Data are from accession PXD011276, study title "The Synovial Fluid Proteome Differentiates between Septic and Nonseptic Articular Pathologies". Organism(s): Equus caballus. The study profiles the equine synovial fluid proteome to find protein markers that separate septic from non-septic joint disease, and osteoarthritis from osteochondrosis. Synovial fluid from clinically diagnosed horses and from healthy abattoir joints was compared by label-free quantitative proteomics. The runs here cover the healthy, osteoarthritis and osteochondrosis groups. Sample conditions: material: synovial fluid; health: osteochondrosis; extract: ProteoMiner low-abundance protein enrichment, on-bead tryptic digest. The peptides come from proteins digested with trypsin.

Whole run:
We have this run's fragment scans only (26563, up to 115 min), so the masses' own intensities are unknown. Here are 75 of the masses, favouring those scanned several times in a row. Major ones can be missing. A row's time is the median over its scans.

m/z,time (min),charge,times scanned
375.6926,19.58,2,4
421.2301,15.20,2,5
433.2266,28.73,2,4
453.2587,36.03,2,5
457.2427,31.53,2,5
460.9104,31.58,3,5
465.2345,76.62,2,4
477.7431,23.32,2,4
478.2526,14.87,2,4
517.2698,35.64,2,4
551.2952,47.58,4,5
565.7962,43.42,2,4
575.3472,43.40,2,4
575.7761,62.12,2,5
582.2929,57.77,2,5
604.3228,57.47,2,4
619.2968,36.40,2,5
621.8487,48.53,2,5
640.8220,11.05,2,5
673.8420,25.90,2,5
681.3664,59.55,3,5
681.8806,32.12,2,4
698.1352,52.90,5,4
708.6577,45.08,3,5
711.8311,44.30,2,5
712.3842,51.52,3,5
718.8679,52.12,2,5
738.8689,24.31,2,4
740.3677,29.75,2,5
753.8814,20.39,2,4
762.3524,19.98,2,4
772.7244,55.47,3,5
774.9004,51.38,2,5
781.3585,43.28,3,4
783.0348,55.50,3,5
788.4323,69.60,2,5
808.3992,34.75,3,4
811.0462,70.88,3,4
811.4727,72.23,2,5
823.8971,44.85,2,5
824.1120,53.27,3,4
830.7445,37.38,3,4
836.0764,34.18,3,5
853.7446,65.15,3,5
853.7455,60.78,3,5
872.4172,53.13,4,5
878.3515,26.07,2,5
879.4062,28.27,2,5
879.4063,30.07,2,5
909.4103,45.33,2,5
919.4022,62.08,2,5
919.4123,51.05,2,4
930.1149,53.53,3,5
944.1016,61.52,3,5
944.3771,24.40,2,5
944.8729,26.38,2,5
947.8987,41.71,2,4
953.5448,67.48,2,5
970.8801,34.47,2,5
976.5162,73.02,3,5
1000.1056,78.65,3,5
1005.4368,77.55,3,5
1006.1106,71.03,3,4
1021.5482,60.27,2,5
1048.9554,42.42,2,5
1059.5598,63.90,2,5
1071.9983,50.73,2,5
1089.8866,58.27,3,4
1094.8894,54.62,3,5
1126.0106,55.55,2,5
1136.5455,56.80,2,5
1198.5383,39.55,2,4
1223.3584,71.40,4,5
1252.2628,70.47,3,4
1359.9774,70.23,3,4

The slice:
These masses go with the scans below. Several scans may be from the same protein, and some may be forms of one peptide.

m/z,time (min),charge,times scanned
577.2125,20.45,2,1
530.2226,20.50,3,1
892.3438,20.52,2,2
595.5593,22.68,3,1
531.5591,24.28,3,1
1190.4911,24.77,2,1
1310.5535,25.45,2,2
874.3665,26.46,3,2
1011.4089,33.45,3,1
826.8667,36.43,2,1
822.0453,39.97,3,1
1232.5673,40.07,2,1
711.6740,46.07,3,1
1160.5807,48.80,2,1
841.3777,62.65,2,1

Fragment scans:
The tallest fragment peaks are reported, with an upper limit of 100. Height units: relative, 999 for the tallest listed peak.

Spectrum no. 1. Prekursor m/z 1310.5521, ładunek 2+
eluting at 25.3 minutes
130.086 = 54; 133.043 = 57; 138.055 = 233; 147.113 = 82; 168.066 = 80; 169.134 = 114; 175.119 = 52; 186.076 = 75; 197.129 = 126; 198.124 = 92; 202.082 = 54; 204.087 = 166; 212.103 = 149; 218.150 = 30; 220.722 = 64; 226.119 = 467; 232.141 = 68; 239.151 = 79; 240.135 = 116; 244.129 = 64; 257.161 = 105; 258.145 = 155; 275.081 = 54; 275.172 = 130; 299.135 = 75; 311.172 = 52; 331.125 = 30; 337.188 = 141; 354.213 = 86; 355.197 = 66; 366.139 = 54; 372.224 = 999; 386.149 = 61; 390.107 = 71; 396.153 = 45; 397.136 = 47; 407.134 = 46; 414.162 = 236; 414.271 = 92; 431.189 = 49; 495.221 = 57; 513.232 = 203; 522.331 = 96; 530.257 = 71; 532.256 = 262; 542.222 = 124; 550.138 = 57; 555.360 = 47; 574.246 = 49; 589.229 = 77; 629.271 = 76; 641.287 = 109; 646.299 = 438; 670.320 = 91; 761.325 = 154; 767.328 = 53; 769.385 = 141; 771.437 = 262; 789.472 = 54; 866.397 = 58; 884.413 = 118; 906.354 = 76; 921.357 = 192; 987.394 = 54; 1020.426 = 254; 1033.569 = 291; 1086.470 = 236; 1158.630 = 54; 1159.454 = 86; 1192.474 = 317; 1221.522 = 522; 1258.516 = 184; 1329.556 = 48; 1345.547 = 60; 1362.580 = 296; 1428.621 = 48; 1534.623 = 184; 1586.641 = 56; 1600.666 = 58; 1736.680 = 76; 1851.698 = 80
Interpretation: VPNSDQKDSDGDGIGDVC[+57.0215]DNC[+57.0215]PQK
Certainty: 99%
Not ruled out: none close
Source protein: Cartilage oligomeric matrix protein (COMP, F6U3D3)
Peak identities:
m/z 130.09: y(1)-NH3
m/z 133.04: immonium C(cam)
m/z 147.11: y(1)
m/z 169.13: a(2)
m/z 197.13: b(2)
m/z 198.12: int. PQ-CO
m/z 202.08: int. NS
m/z 212.10: int. PN
m/z 226.12: int. PQ
m/z 244.13: int. KD
m/z 257.16: y(2)-H2O
m/z 258.15: y(2)-NH3
m/z 275.08: int. NC[+57.0215]
m/z 275.17: y(2)
m/z 299.14: int. PNS
m/z 311.17: b(3)
m/z 331.13: int. SDQ
m/z 354.21: y(3)-H2O
m/z 355.20: y(3)-NH3
m/z 372.22: y(3)
m/z 386.15: int. C[+57.0215]PQ
m/z 390.11: int. C[+57.0215]DN
m/z 414.16: int. PNSD
m/z 495.22: b(5)-H2O
m/z 513.23: b(5)
m/z 532.26: y(4)
m/z 542.22: int. PNSDQ
m/z 550.14: int. C[+57.0215]DNC[+57.0215]
m/z 629.27: y(5)-NH3
m/z 641.29: b(6)
m/z 646.30: y(5)
m/z 670.32: int. PNSDQK
m/z 761.33: y(6)
m/z 769.39: b(7)
m/z 866.40: b(8)-H2O
m/z 884.41: b(8)
m/z 921.36: y(7)
m/z 1020.43: y(8)
m/z 1086.47: b(10)
m/z 1192.47: y(10)
m/z 1258.52: b(12)
m/z 1345.55: y(12)-NH3
m/z 1362.58: y(12)
m/z 1428.62: b(14)
m/z 1534.62: y(14)
m/z 1600.67: b(16)
m/z 1736.68: y(16)
m/z 1851.70: y(17)

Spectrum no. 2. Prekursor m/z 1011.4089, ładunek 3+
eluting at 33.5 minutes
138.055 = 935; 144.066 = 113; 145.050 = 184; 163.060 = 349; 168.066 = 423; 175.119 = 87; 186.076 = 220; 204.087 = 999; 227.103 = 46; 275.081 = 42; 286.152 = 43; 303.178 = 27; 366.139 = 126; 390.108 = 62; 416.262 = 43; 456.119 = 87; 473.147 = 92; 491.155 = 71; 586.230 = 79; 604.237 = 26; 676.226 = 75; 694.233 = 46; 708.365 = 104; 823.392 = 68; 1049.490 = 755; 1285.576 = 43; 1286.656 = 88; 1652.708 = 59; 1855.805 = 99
Interpretation: C[+57.0215]N[+1378.4757]DTIPEDYEIQR picked at isotope +1
Certainty: 90%
Not ruled out: none close
Source protein: Cartilage oligomeric matrix protein (COMP, F6U3D3)
Peak identities:
m/z 138.06: oxonium HexNAc fragment
m/z 144.07: oxonium HexNAc fragment
m/z 168.07: oxonium HexNAc-2H2O
m/z 175.12: y(1)
m/z 186.08: oxonium HexNAc-H2O
m/z 204.09: oxonium HexNAc
m/z 227.10: int. PE
m/z 275.08: b(2)
m/z 286.15: y(2)-NH3
m/z 303.18: y(2)
m/z 366.14: oxonium HexHexNAc
m/z 390.11: b(3)
m/z 416.26: y(3)
m/z 473.15: b(4)-H2O
m/z 491.16: b(4)
m/z 586.23: b(5)-H2O
m/z 604.24: b(5)
m/z 708.37: y(5)
m/z 823.39: y(6)
m/z 1049.49: y(8)
m/z 1652.71: Y0
m/z 1855.81: Y1

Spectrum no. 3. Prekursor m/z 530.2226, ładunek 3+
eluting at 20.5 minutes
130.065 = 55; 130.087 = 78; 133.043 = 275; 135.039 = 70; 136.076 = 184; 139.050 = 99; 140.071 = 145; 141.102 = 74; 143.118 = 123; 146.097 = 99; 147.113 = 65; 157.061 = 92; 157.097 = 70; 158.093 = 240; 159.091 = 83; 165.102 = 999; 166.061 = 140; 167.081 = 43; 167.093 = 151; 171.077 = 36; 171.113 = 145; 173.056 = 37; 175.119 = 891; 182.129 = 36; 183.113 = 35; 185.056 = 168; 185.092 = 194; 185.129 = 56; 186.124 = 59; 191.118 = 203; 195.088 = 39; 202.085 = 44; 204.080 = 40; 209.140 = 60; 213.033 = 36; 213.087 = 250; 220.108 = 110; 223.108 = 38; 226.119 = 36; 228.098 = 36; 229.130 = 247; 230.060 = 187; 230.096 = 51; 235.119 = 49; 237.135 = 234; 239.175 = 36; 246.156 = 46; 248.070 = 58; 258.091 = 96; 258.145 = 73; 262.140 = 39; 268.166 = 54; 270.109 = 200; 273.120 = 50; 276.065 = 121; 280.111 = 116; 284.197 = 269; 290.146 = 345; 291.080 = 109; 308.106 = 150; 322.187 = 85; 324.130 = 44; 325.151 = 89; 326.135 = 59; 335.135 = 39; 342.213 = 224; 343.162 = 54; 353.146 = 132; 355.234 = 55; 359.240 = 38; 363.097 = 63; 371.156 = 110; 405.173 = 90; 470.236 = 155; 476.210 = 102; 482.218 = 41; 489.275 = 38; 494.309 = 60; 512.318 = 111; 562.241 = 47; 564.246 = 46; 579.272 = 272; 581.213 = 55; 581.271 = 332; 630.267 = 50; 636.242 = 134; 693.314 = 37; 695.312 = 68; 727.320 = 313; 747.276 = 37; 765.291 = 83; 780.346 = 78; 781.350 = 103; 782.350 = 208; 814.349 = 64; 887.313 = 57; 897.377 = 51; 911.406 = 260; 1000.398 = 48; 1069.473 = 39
Interpretation: FC[+57.0215]PDGTPSPC[+57.0215]H[+57.0215]EK
Certainty: 40%
Not ruled out: none close
Source protein: Cartilage oligomeric matrix protein (COMP, F6U3D3), if the peptide is right
Peak identities:
m/z 130.09: y(1)-NH3
m/z 133.04: immonium C(cam)
m/z 147.11: y(1)
m/z 258.15: y(2)-H2O
m/z 280.11: a(2)
m/z 308.11: b(2)
m/z 470.24: y(3)
m/z 630.27: y(4)
m/z 727.32: y(5)
m/z 814.35: y(6)
m/z 911.41: y(7)
m/z 1069.47: y(9)

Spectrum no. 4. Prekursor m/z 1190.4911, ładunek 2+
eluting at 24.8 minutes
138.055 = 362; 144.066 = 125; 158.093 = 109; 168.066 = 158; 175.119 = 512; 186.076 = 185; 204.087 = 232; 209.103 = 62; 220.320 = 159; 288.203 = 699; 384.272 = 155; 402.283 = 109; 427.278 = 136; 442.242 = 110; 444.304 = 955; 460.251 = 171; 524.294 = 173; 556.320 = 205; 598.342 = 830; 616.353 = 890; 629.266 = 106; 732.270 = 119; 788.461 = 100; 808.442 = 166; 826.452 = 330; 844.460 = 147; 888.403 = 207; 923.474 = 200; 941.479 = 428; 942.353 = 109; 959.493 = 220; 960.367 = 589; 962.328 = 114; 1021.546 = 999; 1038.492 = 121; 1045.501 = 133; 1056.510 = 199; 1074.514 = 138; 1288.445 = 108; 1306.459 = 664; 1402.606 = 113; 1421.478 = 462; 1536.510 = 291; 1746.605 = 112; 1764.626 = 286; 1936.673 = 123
Interpretation: DTDQDGRGDAC[+57.0215]DDDIDGDRIR
Certainty: 90%
Not ruled out: none close
Source protein: Cartilage oligomeric matrix protein (COMP, F6U3D3)
Peak identities:
m/z 158.09: y(1)-NH3
m/z 175.12: y(1)
m/z 288.20: y(2)
m/z 427.28: y(3)-NH3
m/z 442.24: int. GDRI
m/z 444.30: y(3)
m/z 598.34: y(5)-H2O
m/z 616.35: y(5)
m/z 826.45: y(7)-H2O
m/z 844.46: y(7)
m/z 941.48: y(8)-H2O
m/z 942.35: b(9)-H2O
m/z 959.49: y(8)
m/z 960.37: b(9)
m/z 1056.51: y(9)-H2O
m/z 1074.51: y(9)
m/z 1288.45: b(12)-H2O
m/z 1306.46: b(12)
m/z 1402.61: y(12)-H2O
m/z 1421.48: b(13)
m/z 1536.51: b(14)
m/z 1746.61: b(16)-H2O
m/z 1764.63: b(16)
m/z 1936.67: b(18)

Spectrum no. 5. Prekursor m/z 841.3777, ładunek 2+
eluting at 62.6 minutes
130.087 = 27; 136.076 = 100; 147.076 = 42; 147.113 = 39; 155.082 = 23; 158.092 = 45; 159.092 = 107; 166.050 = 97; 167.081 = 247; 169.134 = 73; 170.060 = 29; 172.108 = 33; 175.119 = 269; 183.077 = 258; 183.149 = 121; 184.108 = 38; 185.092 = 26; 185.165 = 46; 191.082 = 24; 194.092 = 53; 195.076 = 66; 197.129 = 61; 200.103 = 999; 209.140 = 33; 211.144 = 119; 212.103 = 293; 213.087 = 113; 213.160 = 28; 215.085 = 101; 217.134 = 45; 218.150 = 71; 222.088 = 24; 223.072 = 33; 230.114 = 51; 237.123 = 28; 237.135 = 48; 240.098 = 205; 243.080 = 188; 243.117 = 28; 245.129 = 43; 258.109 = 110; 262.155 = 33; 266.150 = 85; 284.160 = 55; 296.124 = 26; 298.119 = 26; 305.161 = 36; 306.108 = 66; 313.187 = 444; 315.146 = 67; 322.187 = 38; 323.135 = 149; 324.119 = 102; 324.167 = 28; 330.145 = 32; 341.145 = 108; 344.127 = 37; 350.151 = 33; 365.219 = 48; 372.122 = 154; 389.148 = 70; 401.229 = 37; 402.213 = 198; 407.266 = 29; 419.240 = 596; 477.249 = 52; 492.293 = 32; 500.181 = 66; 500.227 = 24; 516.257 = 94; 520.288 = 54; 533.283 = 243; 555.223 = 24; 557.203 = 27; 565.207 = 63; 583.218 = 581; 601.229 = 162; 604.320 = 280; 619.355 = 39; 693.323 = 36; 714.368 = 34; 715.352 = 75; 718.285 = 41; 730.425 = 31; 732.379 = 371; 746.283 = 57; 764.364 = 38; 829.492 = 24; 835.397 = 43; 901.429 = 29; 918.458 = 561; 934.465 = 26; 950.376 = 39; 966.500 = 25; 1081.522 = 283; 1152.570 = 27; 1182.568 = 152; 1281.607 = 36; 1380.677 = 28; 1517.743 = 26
Interpretation: [-17.0265]-QMEQTYWQANPFR
Certainty: 99%
Not ruled out: none close
Source protein: Cartilage oligomeric matrix protein (COMP, F6U3D3)
Peak identities:
m/z 136.08: immonium Y
m/z 158.09: y(1)-NH3
m/z 159.09: immonium W
m/z 175.12: y(1)
m/z 184.11: int. NP-CO
m/z 212.10: int. NP
m/z 215.09: a(2)
m/z 217.13: int. PF-CO
m/z 230.11: int. QT
m/z 240.10: int. EQ-H2O
m/z 243.08: b(2)
m/z 245.13: int. PF
m/z 258.11: int. EQ
m/z 305.16: y(2)-NH3
m/z 315.15: int. WQ
m/z 322.19: y(2)
m/z 344.13: a(3)
m/z 350.15: int. YW
m/z 372.12: b(3)
m/z 389.15: int. MEQ
m/z 401.23: y(3)-H2O
m/z 402.21: y(3)-NH3
m/z 419.24: y(3)
m/z 500.18: b(4)
m/z 500.23: int. WQAN
m/z 516.26: y(4)-NH3
m/z 533.28: y(4)
m/z 583.22: b(5)-H2O
m/z 601.23: b(5)
m/z 604.32: y(5)
m/z 715.35: y(6)-NH3
m/z 732.38: y(6)
m/z 746.28: b(6)-H2O
m/z 901.43: y(7)-NH3
m/z 918.46: y(7)
m/z 950.38: b(7)
m/z 1081.52: y(8)
m/z 1182.57: y(9)
Probable co-eluting peptide: AQLVPLPVSVHVEFAVAATDC[+57.0215]VAK, 3+, precursor 841.12. Ions: y(1) 147.11, b(2) 200.10, y(2) 218.15, b(3) 313.19, y(4) 477.25, y(6) 693.32, y(7) 764.36, y(8) 835.40, y(9) 934.47, y(11) 1152.57, y(12) 1281.61, y(13) 1380.68, y(14) 1517.74

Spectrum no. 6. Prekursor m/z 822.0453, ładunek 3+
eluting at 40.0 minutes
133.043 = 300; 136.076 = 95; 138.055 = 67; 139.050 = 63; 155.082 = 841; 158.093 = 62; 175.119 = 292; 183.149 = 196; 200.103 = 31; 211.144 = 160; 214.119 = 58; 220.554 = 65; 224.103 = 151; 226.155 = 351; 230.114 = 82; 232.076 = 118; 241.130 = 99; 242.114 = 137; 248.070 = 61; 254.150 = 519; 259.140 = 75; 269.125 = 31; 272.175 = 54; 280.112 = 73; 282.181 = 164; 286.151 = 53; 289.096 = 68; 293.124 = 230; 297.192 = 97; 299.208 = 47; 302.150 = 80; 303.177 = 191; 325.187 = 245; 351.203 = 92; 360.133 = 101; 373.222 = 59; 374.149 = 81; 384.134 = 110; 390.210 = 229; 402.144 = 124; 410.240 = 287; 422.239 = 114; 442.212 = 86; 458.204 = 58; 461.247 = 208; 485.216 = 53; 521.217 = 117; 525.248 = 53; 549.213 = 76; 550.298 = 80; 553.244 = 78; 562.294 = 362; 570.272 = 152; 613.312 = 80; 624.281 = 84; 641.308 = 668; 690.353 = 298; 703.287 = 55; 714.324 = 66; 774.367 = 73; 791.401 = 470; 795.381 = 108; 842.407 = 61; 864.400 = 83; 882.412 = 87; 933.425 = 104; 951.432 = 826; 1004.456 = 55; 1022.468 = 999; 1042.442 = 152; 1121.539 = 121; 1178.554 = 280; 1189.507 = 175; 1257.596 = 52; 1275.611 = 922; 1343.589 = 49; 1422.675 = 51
Interpretation: PLAQC[+57.0215]APGSC[+57.0215]FPGVAC[+57.0215]TQTASGAR
Certainty: 99%
Not ruled out: none close
Source protein: Cartilage oligomeric matrix protein (COMP, F6U3D3)
Peak identities:
m/z 133.04: immonium C(cam)
m/z 155.08: int. PG
m/z 158.09: y(1)-NH3
m/z 175.12: y(1)
m/z 183.15: a(2)
m/z 200.10: int. AQ
m/z 211.14: b(2)
m/z 224.10: int. PGS-H2O
m/z 230.11: int. TQ
m/z 232.08: int. C[+57.0215]A
m/z 242.11: int. PGS
m/z 248.07: int. SC[+57.0215]
m/z 254.15: int. PGV
m/z 282.18: b(3)
m/z 286.15: y(3)-NH3
m/z 289.10: int. QC[+57.0215]
m/z 302.15: int. FPG
m/z 303.18: y(3)
m/z 325.19: int. PGVA
m/z 360.13: int. AQC[+57.0215]
m/z 390.21: y(4)
m/z 402.14: int. PGSC[+57.0215]
m/z 410.24: b(4)
m/z 461.25: y(5)
m/z 485.22: int. PGVAC[+57.0215]
m/z 549.21: int. PGSC[+57.0215]F
m/z 553.24: b(5)-NH3
m/z 562.29: y(6)
m/z 570.27: b(5)
m/z 613.31: a(6)
m/z 624.28: b(6)-NH3
m/z 641.31: b(6)
m/z 690.35: y(7)
m/z 774.37: y(8)-NH3
m/z 791.40: y(8)
m/z 795.38: b(8)
m/z 864.40: b(9)-H2O
m/z 882.41: b(9)
m/z 933.43: y(9)-H2O
m/z 951.43: y(9)
m/z 1004.46: y(10)-H2O
m/z 1022.47: y(10)
m/z 1042.44: b(10)
m/z 1121.54: y(11)
m/z 1178.55: y(12)
m/z 1189.51: b(11)
m/z 1257.60: y(13)-H2O
m/z 1275.61: y(13)
m/z 1343.59: b(13)
m/z 1422.68: y(14)

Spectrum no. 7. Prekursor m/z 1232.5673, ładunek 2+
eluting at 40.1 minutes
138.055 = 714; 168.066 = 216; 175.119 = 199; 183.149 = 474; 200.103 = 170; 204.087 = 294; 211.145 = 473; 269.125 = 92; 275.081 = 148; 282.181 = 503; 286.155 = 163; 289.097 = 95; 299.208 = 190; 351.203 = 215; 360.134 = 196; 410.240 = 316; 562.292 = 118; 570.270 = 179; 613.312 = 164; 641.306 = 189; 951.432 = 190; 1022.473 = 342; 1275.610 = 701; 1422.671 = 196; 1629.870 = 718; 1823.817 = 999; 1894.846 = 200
Same neutral mass as scan 6, at another charge and at about the same time. Shared peaks include that scan's b(5), b(6), y(1), y(6), y(9), y(10), y(13) and y(14).
Interpretation: PLAQC[+57.0215]APGSC[+57.0215]FPGVAC[+57.0215]TQTASGAR
Certainty: 90%
Not ruled out: none close
Source protein: Cartilage oligomeric matrix protein (COMP, F6U3D3)
Peak identities:
m/z 175.12: y(1)
m/z 183.15: a(2)
m/z 200.10: int. AQ
m/z 211.15: b(2)
m/z 282.18: b(3)
m/z 286.16: y(3)-NH3
m/z 289.10: int. QC[+57.0215]
m/z 360.13: int. AQC[+57.0215]
m/z 410.24: b(4)
m/z 562.29: y(6)
m/z 570.27: b(5)
m/z 613.31: a(6)
m/z 641.31: b(6)
m/z 951.43: y(9)
m/z 1022.47: y(10)
m/z 1275.61: y(13)
m/z 1422.67: y(14)
m/z 1823.82: y(18)
m/z 1894.85: y(19)

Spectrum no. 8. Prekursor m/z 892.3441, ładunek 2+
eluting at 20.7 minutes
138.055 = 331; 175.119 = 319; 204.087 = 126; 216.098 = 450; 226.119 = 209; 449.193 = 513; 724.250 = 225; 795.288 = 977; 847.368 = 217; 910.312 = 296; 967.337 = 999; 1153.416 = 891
Interpretation: NTDGDKWGDAC[+57.0215]DNC[+57.0215]R
Certainty: 99%
Not ruled out: none close
Source protein: Cartilage oligomeric matrix protein (COMP, F6U3D3)
Peak identities:
m/z 175.12: y(1)
m/z 216.10: b(2)
m/z 449.19: y(3)
m/z 724.25: y(5)
m/z 795.29: y(6)
m/z 910.31: y(7)
m/z 967.34: y(8)
m/z 1153.42: y(9)

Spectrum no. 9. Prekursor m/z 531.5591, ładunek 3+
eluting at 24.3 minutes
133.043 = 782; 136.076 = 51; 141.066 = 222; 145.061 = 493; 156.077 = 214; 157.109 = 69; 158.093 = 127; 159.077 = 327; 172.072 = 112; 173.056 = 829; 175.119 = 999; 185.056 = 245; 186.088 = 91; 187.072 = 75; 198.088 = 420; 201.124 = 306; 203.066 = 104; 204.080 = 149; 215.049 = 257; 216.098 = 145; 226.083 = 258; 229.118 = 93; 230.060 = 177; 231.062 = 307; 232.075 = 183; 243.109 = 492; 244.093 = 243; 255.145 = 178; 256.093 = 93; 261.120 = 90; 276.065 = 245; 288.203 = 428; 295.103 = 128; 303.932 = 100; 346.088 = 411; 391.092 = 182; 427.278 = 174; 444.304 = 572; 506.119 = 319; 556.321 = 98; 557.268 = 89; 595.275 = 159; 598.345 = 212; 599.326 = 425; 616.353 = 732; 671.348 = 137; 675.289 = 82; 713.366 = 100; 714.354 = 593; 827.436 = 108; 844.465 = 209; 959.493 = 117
Compared with scan 4, the neutral mass is about 787.31 Da lighter. Shared peaks include that scan's y(1), y(2), y(3), y(5), y(7) and y(8). Shifted by that mass: that scan's b(9) to 173.06 (b(2) here).
Interpretation: GDAC[+57.0215]DDDIDGDRIR
Certainty: 99%
Not ruled out: none close
Source protein: Cartilage oligomeric matrix protein (COMP, F6U3D3)
Peak identities:
m/z 133.04: immonium C(cam)
m/z 145.06: a(2)
m/z 157.11: y(1)-H2O
m/z 158.09: y(1)-NH3
m/z 159.08: int. DA-CO
m/z 173.06: b(2)
m/z 175.12: y(1)
m/z 187.07: int. DA
m/z 201.12: int. DI-CO
m/z 203.07: int. DD-CO
m/z 204.08: int. AC[+57.0215]-CO
m/z 216.10: a(3)
m/z 226.08: b(3)-H2O
m/z 229.12: int. DI
m/z 231.06: int. DD
m/z 232.08: int. AC[+57.0215]
m/z 244.09: b(3)
m/z 276.07: int. C[+57.0215]D
m/z 288.20: y(2)
m/z 346.09: int. DDD
m/z 391.09: int. C[+57.0215]DD
m/z 427.28: y(3)-NH3
m/z 444.30: y(3)
m/z 506.12: int. C[+57.0215]DDD
m/z 595.28: y(10)^2
m/z 598.35: y(5)-H2O
m/z 599.33: y(5)-NH3
m/z 616.35: y(5)
m/z 675.29: y(11)^2
m/z 713.37: y(6)-H2O
m/z 714.35: y(6)-NH3
m/z 827.44: y(7)-NH3
m/z 844.47: y(7)
m/z 959.49: y(8)

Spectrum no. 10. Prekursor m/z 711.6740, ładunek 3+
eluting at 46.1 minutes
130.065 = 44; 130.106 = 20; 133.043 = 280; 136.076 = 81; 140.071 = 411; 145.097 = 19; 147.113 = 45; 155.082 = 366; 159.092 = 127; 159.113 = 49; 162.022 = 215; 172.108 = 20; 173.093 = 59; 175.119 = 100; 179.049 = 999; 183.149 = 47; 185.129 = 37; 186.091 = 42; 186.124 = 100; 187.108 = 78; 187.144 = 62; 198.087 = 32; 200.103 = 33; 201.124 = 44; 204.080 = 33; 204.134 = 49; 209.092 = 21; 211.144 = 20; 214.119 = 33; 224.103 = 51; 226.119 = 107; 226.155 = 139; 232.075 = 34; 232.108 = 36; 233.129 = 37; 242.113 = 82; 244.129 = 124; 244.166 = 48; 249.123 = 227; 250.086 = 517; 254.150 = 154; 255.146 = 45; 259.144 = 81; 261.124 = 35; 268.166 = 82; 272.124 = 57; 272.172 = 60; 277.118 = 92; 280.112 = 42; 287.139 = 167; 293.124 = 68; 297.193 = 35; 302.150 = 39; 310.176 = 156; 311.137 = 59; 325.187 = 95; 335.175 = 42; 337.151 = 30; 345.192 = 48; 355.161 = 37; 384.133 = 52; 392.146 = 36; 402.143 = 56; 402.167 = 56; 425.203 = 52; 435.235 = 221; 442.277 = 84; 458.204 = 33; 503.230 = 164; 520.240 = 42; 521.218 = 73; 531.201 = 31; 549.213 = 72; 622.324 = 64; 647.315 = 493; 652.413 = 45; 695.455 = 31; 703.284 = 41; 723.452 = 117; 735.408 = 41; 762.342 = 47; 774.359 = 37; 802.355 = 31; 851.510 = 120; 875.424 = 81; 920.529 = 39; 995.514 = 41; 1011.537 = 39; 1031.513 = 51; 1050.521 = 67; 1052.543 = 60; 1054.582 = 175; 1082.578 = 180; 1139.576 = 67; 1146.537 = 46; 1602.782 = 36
Interpretation: VSVRPLAQC[+57.0215]APGSC[+57.0215]FPGVAC[+57.0215]
Certainty: 99%
Not ruled out: none close
Source protein: Cartilage oligomeric matrix protein (COMP, F6U3D3)
Peak identities:
m/z 133.04: immonium C(cam)
m/z 159.11: a(2)
m/z 179.05: y(1)
m/z 187.11: b(2)
m/z 224.10: int. PGS-H2O
m/z 226.12: int. APG
m/z 232.08: y(2)-H2O
m/z 242.11: int. PGS
m/z 250.09: y(2)
m/z 254.15: int. PGV
m/z 268.17: b(3)-H2O
m/z 302.15: int. FPG
m/z 325.19: int. PGVA
m/z 402.14: int. PGSC[+57.0215]
m/z 442.28: b(4)
m/z 503.23: y(5)
m/z 549.21: int. PGSC[+57.0215]F
m/z 652.41: b(6)
m/z 695.46: a(7)
m/z 723.45: b(7)
m/z 851.51: b(8)
m/z 1011.54: b(9)
m/z 1054.58: a(10)
m/z 1082.58: b(10)

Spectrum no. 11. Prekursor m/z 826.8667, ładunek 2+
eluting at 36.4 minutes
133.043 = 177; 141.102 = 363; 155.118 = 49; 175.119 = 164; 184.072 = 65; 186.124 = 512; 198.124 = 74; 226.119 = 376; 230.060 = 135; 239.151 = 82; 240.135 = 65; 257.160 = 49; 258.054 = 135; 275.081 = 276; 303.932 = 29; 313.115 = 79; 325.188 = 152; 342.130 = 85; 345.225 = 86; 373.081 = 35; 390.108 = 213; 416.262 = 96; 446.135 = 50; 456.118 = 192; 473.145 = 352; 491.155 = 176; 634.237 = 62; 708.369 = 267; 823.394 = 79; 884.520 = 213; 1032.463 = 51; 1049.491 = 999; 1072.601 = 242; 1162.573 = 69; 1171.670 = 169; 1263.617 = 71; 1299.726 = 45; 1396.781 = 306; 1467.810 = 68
Interpretation: C[+57.0215]NDTIPEDYEIQR
Certainty: 99%
Not ruled out: none close
Source protein: Cartilage oligomeric matrix protein (COMP, F6U3D3)
Peak identities:
m/z 133.04: a(1)
m/z 175.12: y(1)
m/z 258.05: b(2)-NH3
m/z 275.08: b(2)
m/z 342.13: int. PED
m/z 373.08: b(3)-NH3
m/z 390.11: b(3)
m/z 416.26: y(3)
m/z 473.15: b(4)-H2O
m/z 491.16: b(4)
m/z 634.24: int. PEDYE
m/z 708.37: y(5)
m/z 823.39: y(6)
m/z 1032.46: y(8)-NH3
m/z 1049.49: y(8)
m/z 1162.57: y(9)
m/z 1263.62: y(10)

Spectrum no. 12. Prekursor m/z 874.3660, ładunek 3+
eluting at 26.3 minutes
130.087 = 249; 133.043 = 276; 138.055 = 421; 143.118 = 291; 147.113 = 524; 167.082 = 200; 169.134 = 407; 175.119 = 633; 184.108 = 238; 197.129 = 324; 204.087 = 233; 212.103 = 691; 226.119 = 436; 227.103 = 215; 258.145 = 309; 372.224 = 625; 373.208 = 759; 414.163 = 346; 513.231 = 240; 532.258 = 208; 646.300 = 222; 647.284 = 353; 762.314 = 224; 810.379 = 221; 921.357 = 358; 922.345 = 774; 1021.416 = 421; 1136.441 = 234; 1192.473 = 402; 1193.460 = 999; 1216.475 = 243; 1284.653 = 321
Relative to scan 1, this peptide measures about 0.99 Da heavier. Shared peaks include scan 1's b(2), b(5), y(1), y(3) and y(4). Moved by the same mass: scan 1's y(5) to 647.28, y(6) to 762.31, y(7) to 922.35, y(8) to 1021.42, y(10) to 1193.46.
Interpretation: VPNSDQKDSDGDGIGDVC[+57.0215]DN[+0.9840]C[+57.0215]PQK
Certainty: 85%
Not ruled out: none close
Source protein: Cartilage oligomeric matrix protein (COMP, F6U3D3)
Peak identities:
m/z 130.09: y(1)-NH3
m/z 133.04: immonium C(cam)
m/z 147.11: y(1)
m/z 169.13: a(2)
m/z 184.11: int. PN-CO
m/z 197.13: b(2)
m/z 212.10: int. PN
m/z 226.12: int. PQ
m/z 258.15: y(2)-NH3
m/z 372.22: y(3)
m/z 414.16: int. PNSD
m/z 513.23: b(5)
m/z 532.26: y(4)
m/z 647.28: y(5)
m/z 762.31: y(6)
m/z 922.35: y(7)
m/z 1021.42: y(8)
m/z 1136.44: y(9)
m/z 1193.46: y(10)

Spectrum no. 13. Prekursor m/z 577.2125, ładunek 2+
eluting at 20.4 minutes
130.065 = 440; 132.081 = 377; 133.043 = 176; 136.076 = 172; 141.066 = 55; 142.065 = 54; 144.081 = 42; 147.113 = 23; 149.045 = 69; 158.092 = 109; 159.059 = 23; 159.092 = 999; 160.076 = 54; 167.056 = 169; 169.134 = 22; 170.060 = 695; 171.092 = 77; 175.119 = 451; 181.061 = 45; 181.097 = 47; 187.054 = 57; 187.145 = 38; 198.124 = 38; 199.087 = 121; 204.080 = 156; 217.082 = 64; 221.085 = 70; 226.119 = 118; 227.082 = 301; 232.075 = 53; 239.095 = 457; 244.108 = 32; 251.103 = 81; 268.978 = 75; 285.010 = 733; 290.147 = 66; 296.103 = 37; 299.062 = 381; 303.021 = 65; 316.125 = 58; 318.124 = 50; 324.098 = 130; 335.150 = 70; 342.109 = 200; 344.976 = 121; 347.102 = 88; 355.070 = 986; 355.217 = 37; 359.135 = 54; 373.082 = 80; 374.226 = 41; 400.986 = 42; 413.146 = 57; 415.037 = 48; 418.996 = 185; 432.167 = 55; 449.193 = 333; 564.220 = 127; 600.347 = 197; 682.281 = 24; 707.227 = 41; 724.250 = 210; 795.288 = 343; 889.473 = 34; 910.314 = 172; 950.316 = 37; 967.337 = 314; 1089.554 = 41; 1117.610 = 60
Compared with scan 8, this peptide measures about 630.26 Da lighter. Recurring here: scan 8's y(1), y(3), y(5), y(6), y(7) and y(8).
Interpretation: WGDAC[+57.0215]DNC[+57.0215]R
Certainty: 99%
Not ruled out: none close
Source protein: Cartilage oligomeric matrix protein (COMP, F6U3D3)
Peak identities:
m/z 133.04: immonium C(cam)
m/z 158.09: y(1)-NH3
m/z 159.09: immonium W
m/z 175.12: y(1)
m/z 244.11: b(2)
m/z 318.12: y(2)-NH3
m/z 335.15: y(2)
m/z 347.10: int. DAC[+57.0215]
m/z 359.14: b(3)
m/z 432.17: y(3)-NH3
m/z 449.19: y(3)
m/z 564.22: y(4)
m/z 707.23: y(5)-NH3
m/z 724.25: y(5)
m/z 795.29: y(6)
m/z 910.31: y(7)
m/z 950.32: y(8)-NH3
m/z 967.34: y(8)

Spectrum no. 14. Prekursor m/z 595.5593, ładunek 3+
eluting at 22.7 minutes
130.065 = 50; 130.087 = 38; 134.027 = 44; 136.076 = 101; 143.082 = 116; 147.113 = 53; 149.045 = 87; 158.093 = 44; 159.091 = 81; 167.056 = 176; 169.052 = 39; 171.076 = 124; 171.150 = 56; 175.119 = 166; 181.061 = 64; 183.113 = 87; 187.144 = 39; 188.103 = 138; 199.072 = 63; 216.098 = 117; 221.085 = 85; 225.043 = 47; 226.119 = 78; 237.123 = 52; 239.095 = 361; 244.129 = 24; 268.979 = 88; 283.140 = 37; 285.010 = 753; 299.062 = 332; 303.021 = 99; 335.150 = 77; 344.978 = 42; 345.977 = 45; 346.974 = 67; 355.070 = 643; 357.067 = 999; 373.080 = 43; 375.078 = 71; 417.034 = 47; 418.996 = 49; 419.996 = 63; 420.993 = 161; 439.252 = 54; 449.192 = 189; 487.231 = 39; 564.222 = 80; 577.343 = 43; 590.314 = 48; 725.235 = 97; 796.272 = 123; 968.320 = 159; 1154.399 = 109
Interpretation: NTDGDKWGDAC[+57.0215]DN[+0.9840]C[+57.0215]R
Certainty: 25%
Not ruled out: none close
Source protein: Cartilage oligomeric matrix protein (COMP, F6U3D3), if the peptide is right
Peak identities:
m/z 158.09: y(1)-NH3
m/z 159.09: immonium W
m/z 175.12: y(1)
m/z 188.10: a(2)
m/z 199.07: b(2)-NH3
m/z 216.10: b(2)
m/z 335.15: y(2)
m/z 725.24: y(5)
m/z 796.27: y(6)
m/z 968.32: y(8)
m/z 1154.40: y(9)

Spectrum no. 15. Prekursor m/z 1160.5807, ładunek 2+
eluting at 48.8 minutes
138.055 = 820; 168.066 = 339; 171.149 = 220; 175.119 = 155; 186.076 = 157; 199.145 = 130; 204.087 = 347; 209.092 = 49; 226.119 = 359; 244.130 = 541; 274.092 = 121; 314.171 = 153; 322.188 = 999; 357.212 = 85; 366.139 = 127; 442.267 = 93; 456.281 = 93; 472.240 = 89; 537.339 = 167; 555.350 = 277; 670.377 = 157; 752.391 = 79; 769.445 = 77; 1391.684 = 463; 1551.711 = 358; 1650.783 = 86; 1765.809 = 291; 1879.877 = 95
Interpretation: VVDKIDVC[+57.0215]PENAEVTLTDFR
Certainty: 99%
Not ruled out: none close
Source protein: Cartilage oligomeric matrix protein (COMP, F6U3D3)
Peak identities:
m/z 171.15: a(2)
m/z 175.12: y(1)
m/z 199.15: b(2)
m/z 244.13: int. DK
m/z 314.17: b(3)
m/z 322.19: y(2)
m/z 357.21: int. DKI
m/z 442.27: b(4)
m/z 456.28: int. VDKI
m/z 472.24: int. DKID
m/z 537.34: b(5)-H2O
m/z 555.35: b(5)
m/z 670.38: b(6)
m/z 752.39: y(6)
m/z 769.45: b(7)
m/z 1391.68: y(12)
m/z 1551.71: y(13)
m/z 1650.78: y(14)
m/z 1765.81: y(15)

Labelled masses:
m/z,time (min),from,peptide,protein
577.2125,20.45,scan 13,WGDAC[+57.0215]DNC[+57.0215]R,COMP
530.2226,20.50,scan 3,FC[+57.0215]PDGTPSPC[+57.0215]H[+57.0215]EK (only a guess),"COMP, if the peptide is right"
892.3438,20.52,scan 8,NTDGDKWGDAC[+57.0215]DNC[+57.0215]R,COMP
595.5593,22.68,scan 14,NTDGDKWGDAC[+57.0215]DN[+0.9840]C[+57.0215]R (only a guess),"COMP, if the peptide is right"
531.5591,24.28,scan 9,GDAC[+57.0215]DDDIDGDRIR,COMP
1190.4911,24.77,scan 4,DTDQDGRGDAC[+57.0215]DDDIDGDRIR,COMP
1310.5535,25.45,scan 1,VPNSDQKDSDGDGIGDVC[+57.0215]DNC[+57.0215]PQK,COMP
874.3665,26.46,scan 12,VPNSDQKDSDGDGIGDVC[+57.0215]DN[+0.9840]C[+57.0215]PQK,COMP
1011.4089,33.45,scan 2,C[+57.0215]N[+1378.4757]DTIPEDYEIQR picked at isotope +1,COMP
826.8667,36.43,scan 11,C[+57.0215]NDTIPEDYEIQR,COMP
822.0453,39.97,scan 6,PLAQC[+57.0215]APGSC[+57.0215]FPGVAC[+57.0215]TQTASGAR,COMP
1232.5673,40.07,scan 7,PLAQC[+57.0215]APGSC[+57.0215]FPGVAC[+57.0215]TQTASGAR,COMP
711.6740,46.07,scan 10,VSVRPLAQC[+57.0215]APGSC[+57.0215]FPGVAC[+57.0215],COMP
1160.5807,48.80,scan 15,VVDKIDVC[+57.0215]PENAEVTLTDFR,COMP
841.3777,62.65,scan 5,[-17.0265]-QMEQTYWQANPFR,COMP

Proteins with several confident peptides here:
- Scans 1, 2, 4, 5, 6, 7, 8, 9, 10, 11, 12, 13 and 15: 10 peptides of Cartilage oligomeric matrix protein (COMP, F6U3D3). These scans cover residues 87-114, 342-356, 365-385, 394-417, 517-536, 620-632 and 745-757 of its 761 residues. Scans 3 and 14 may belong here too.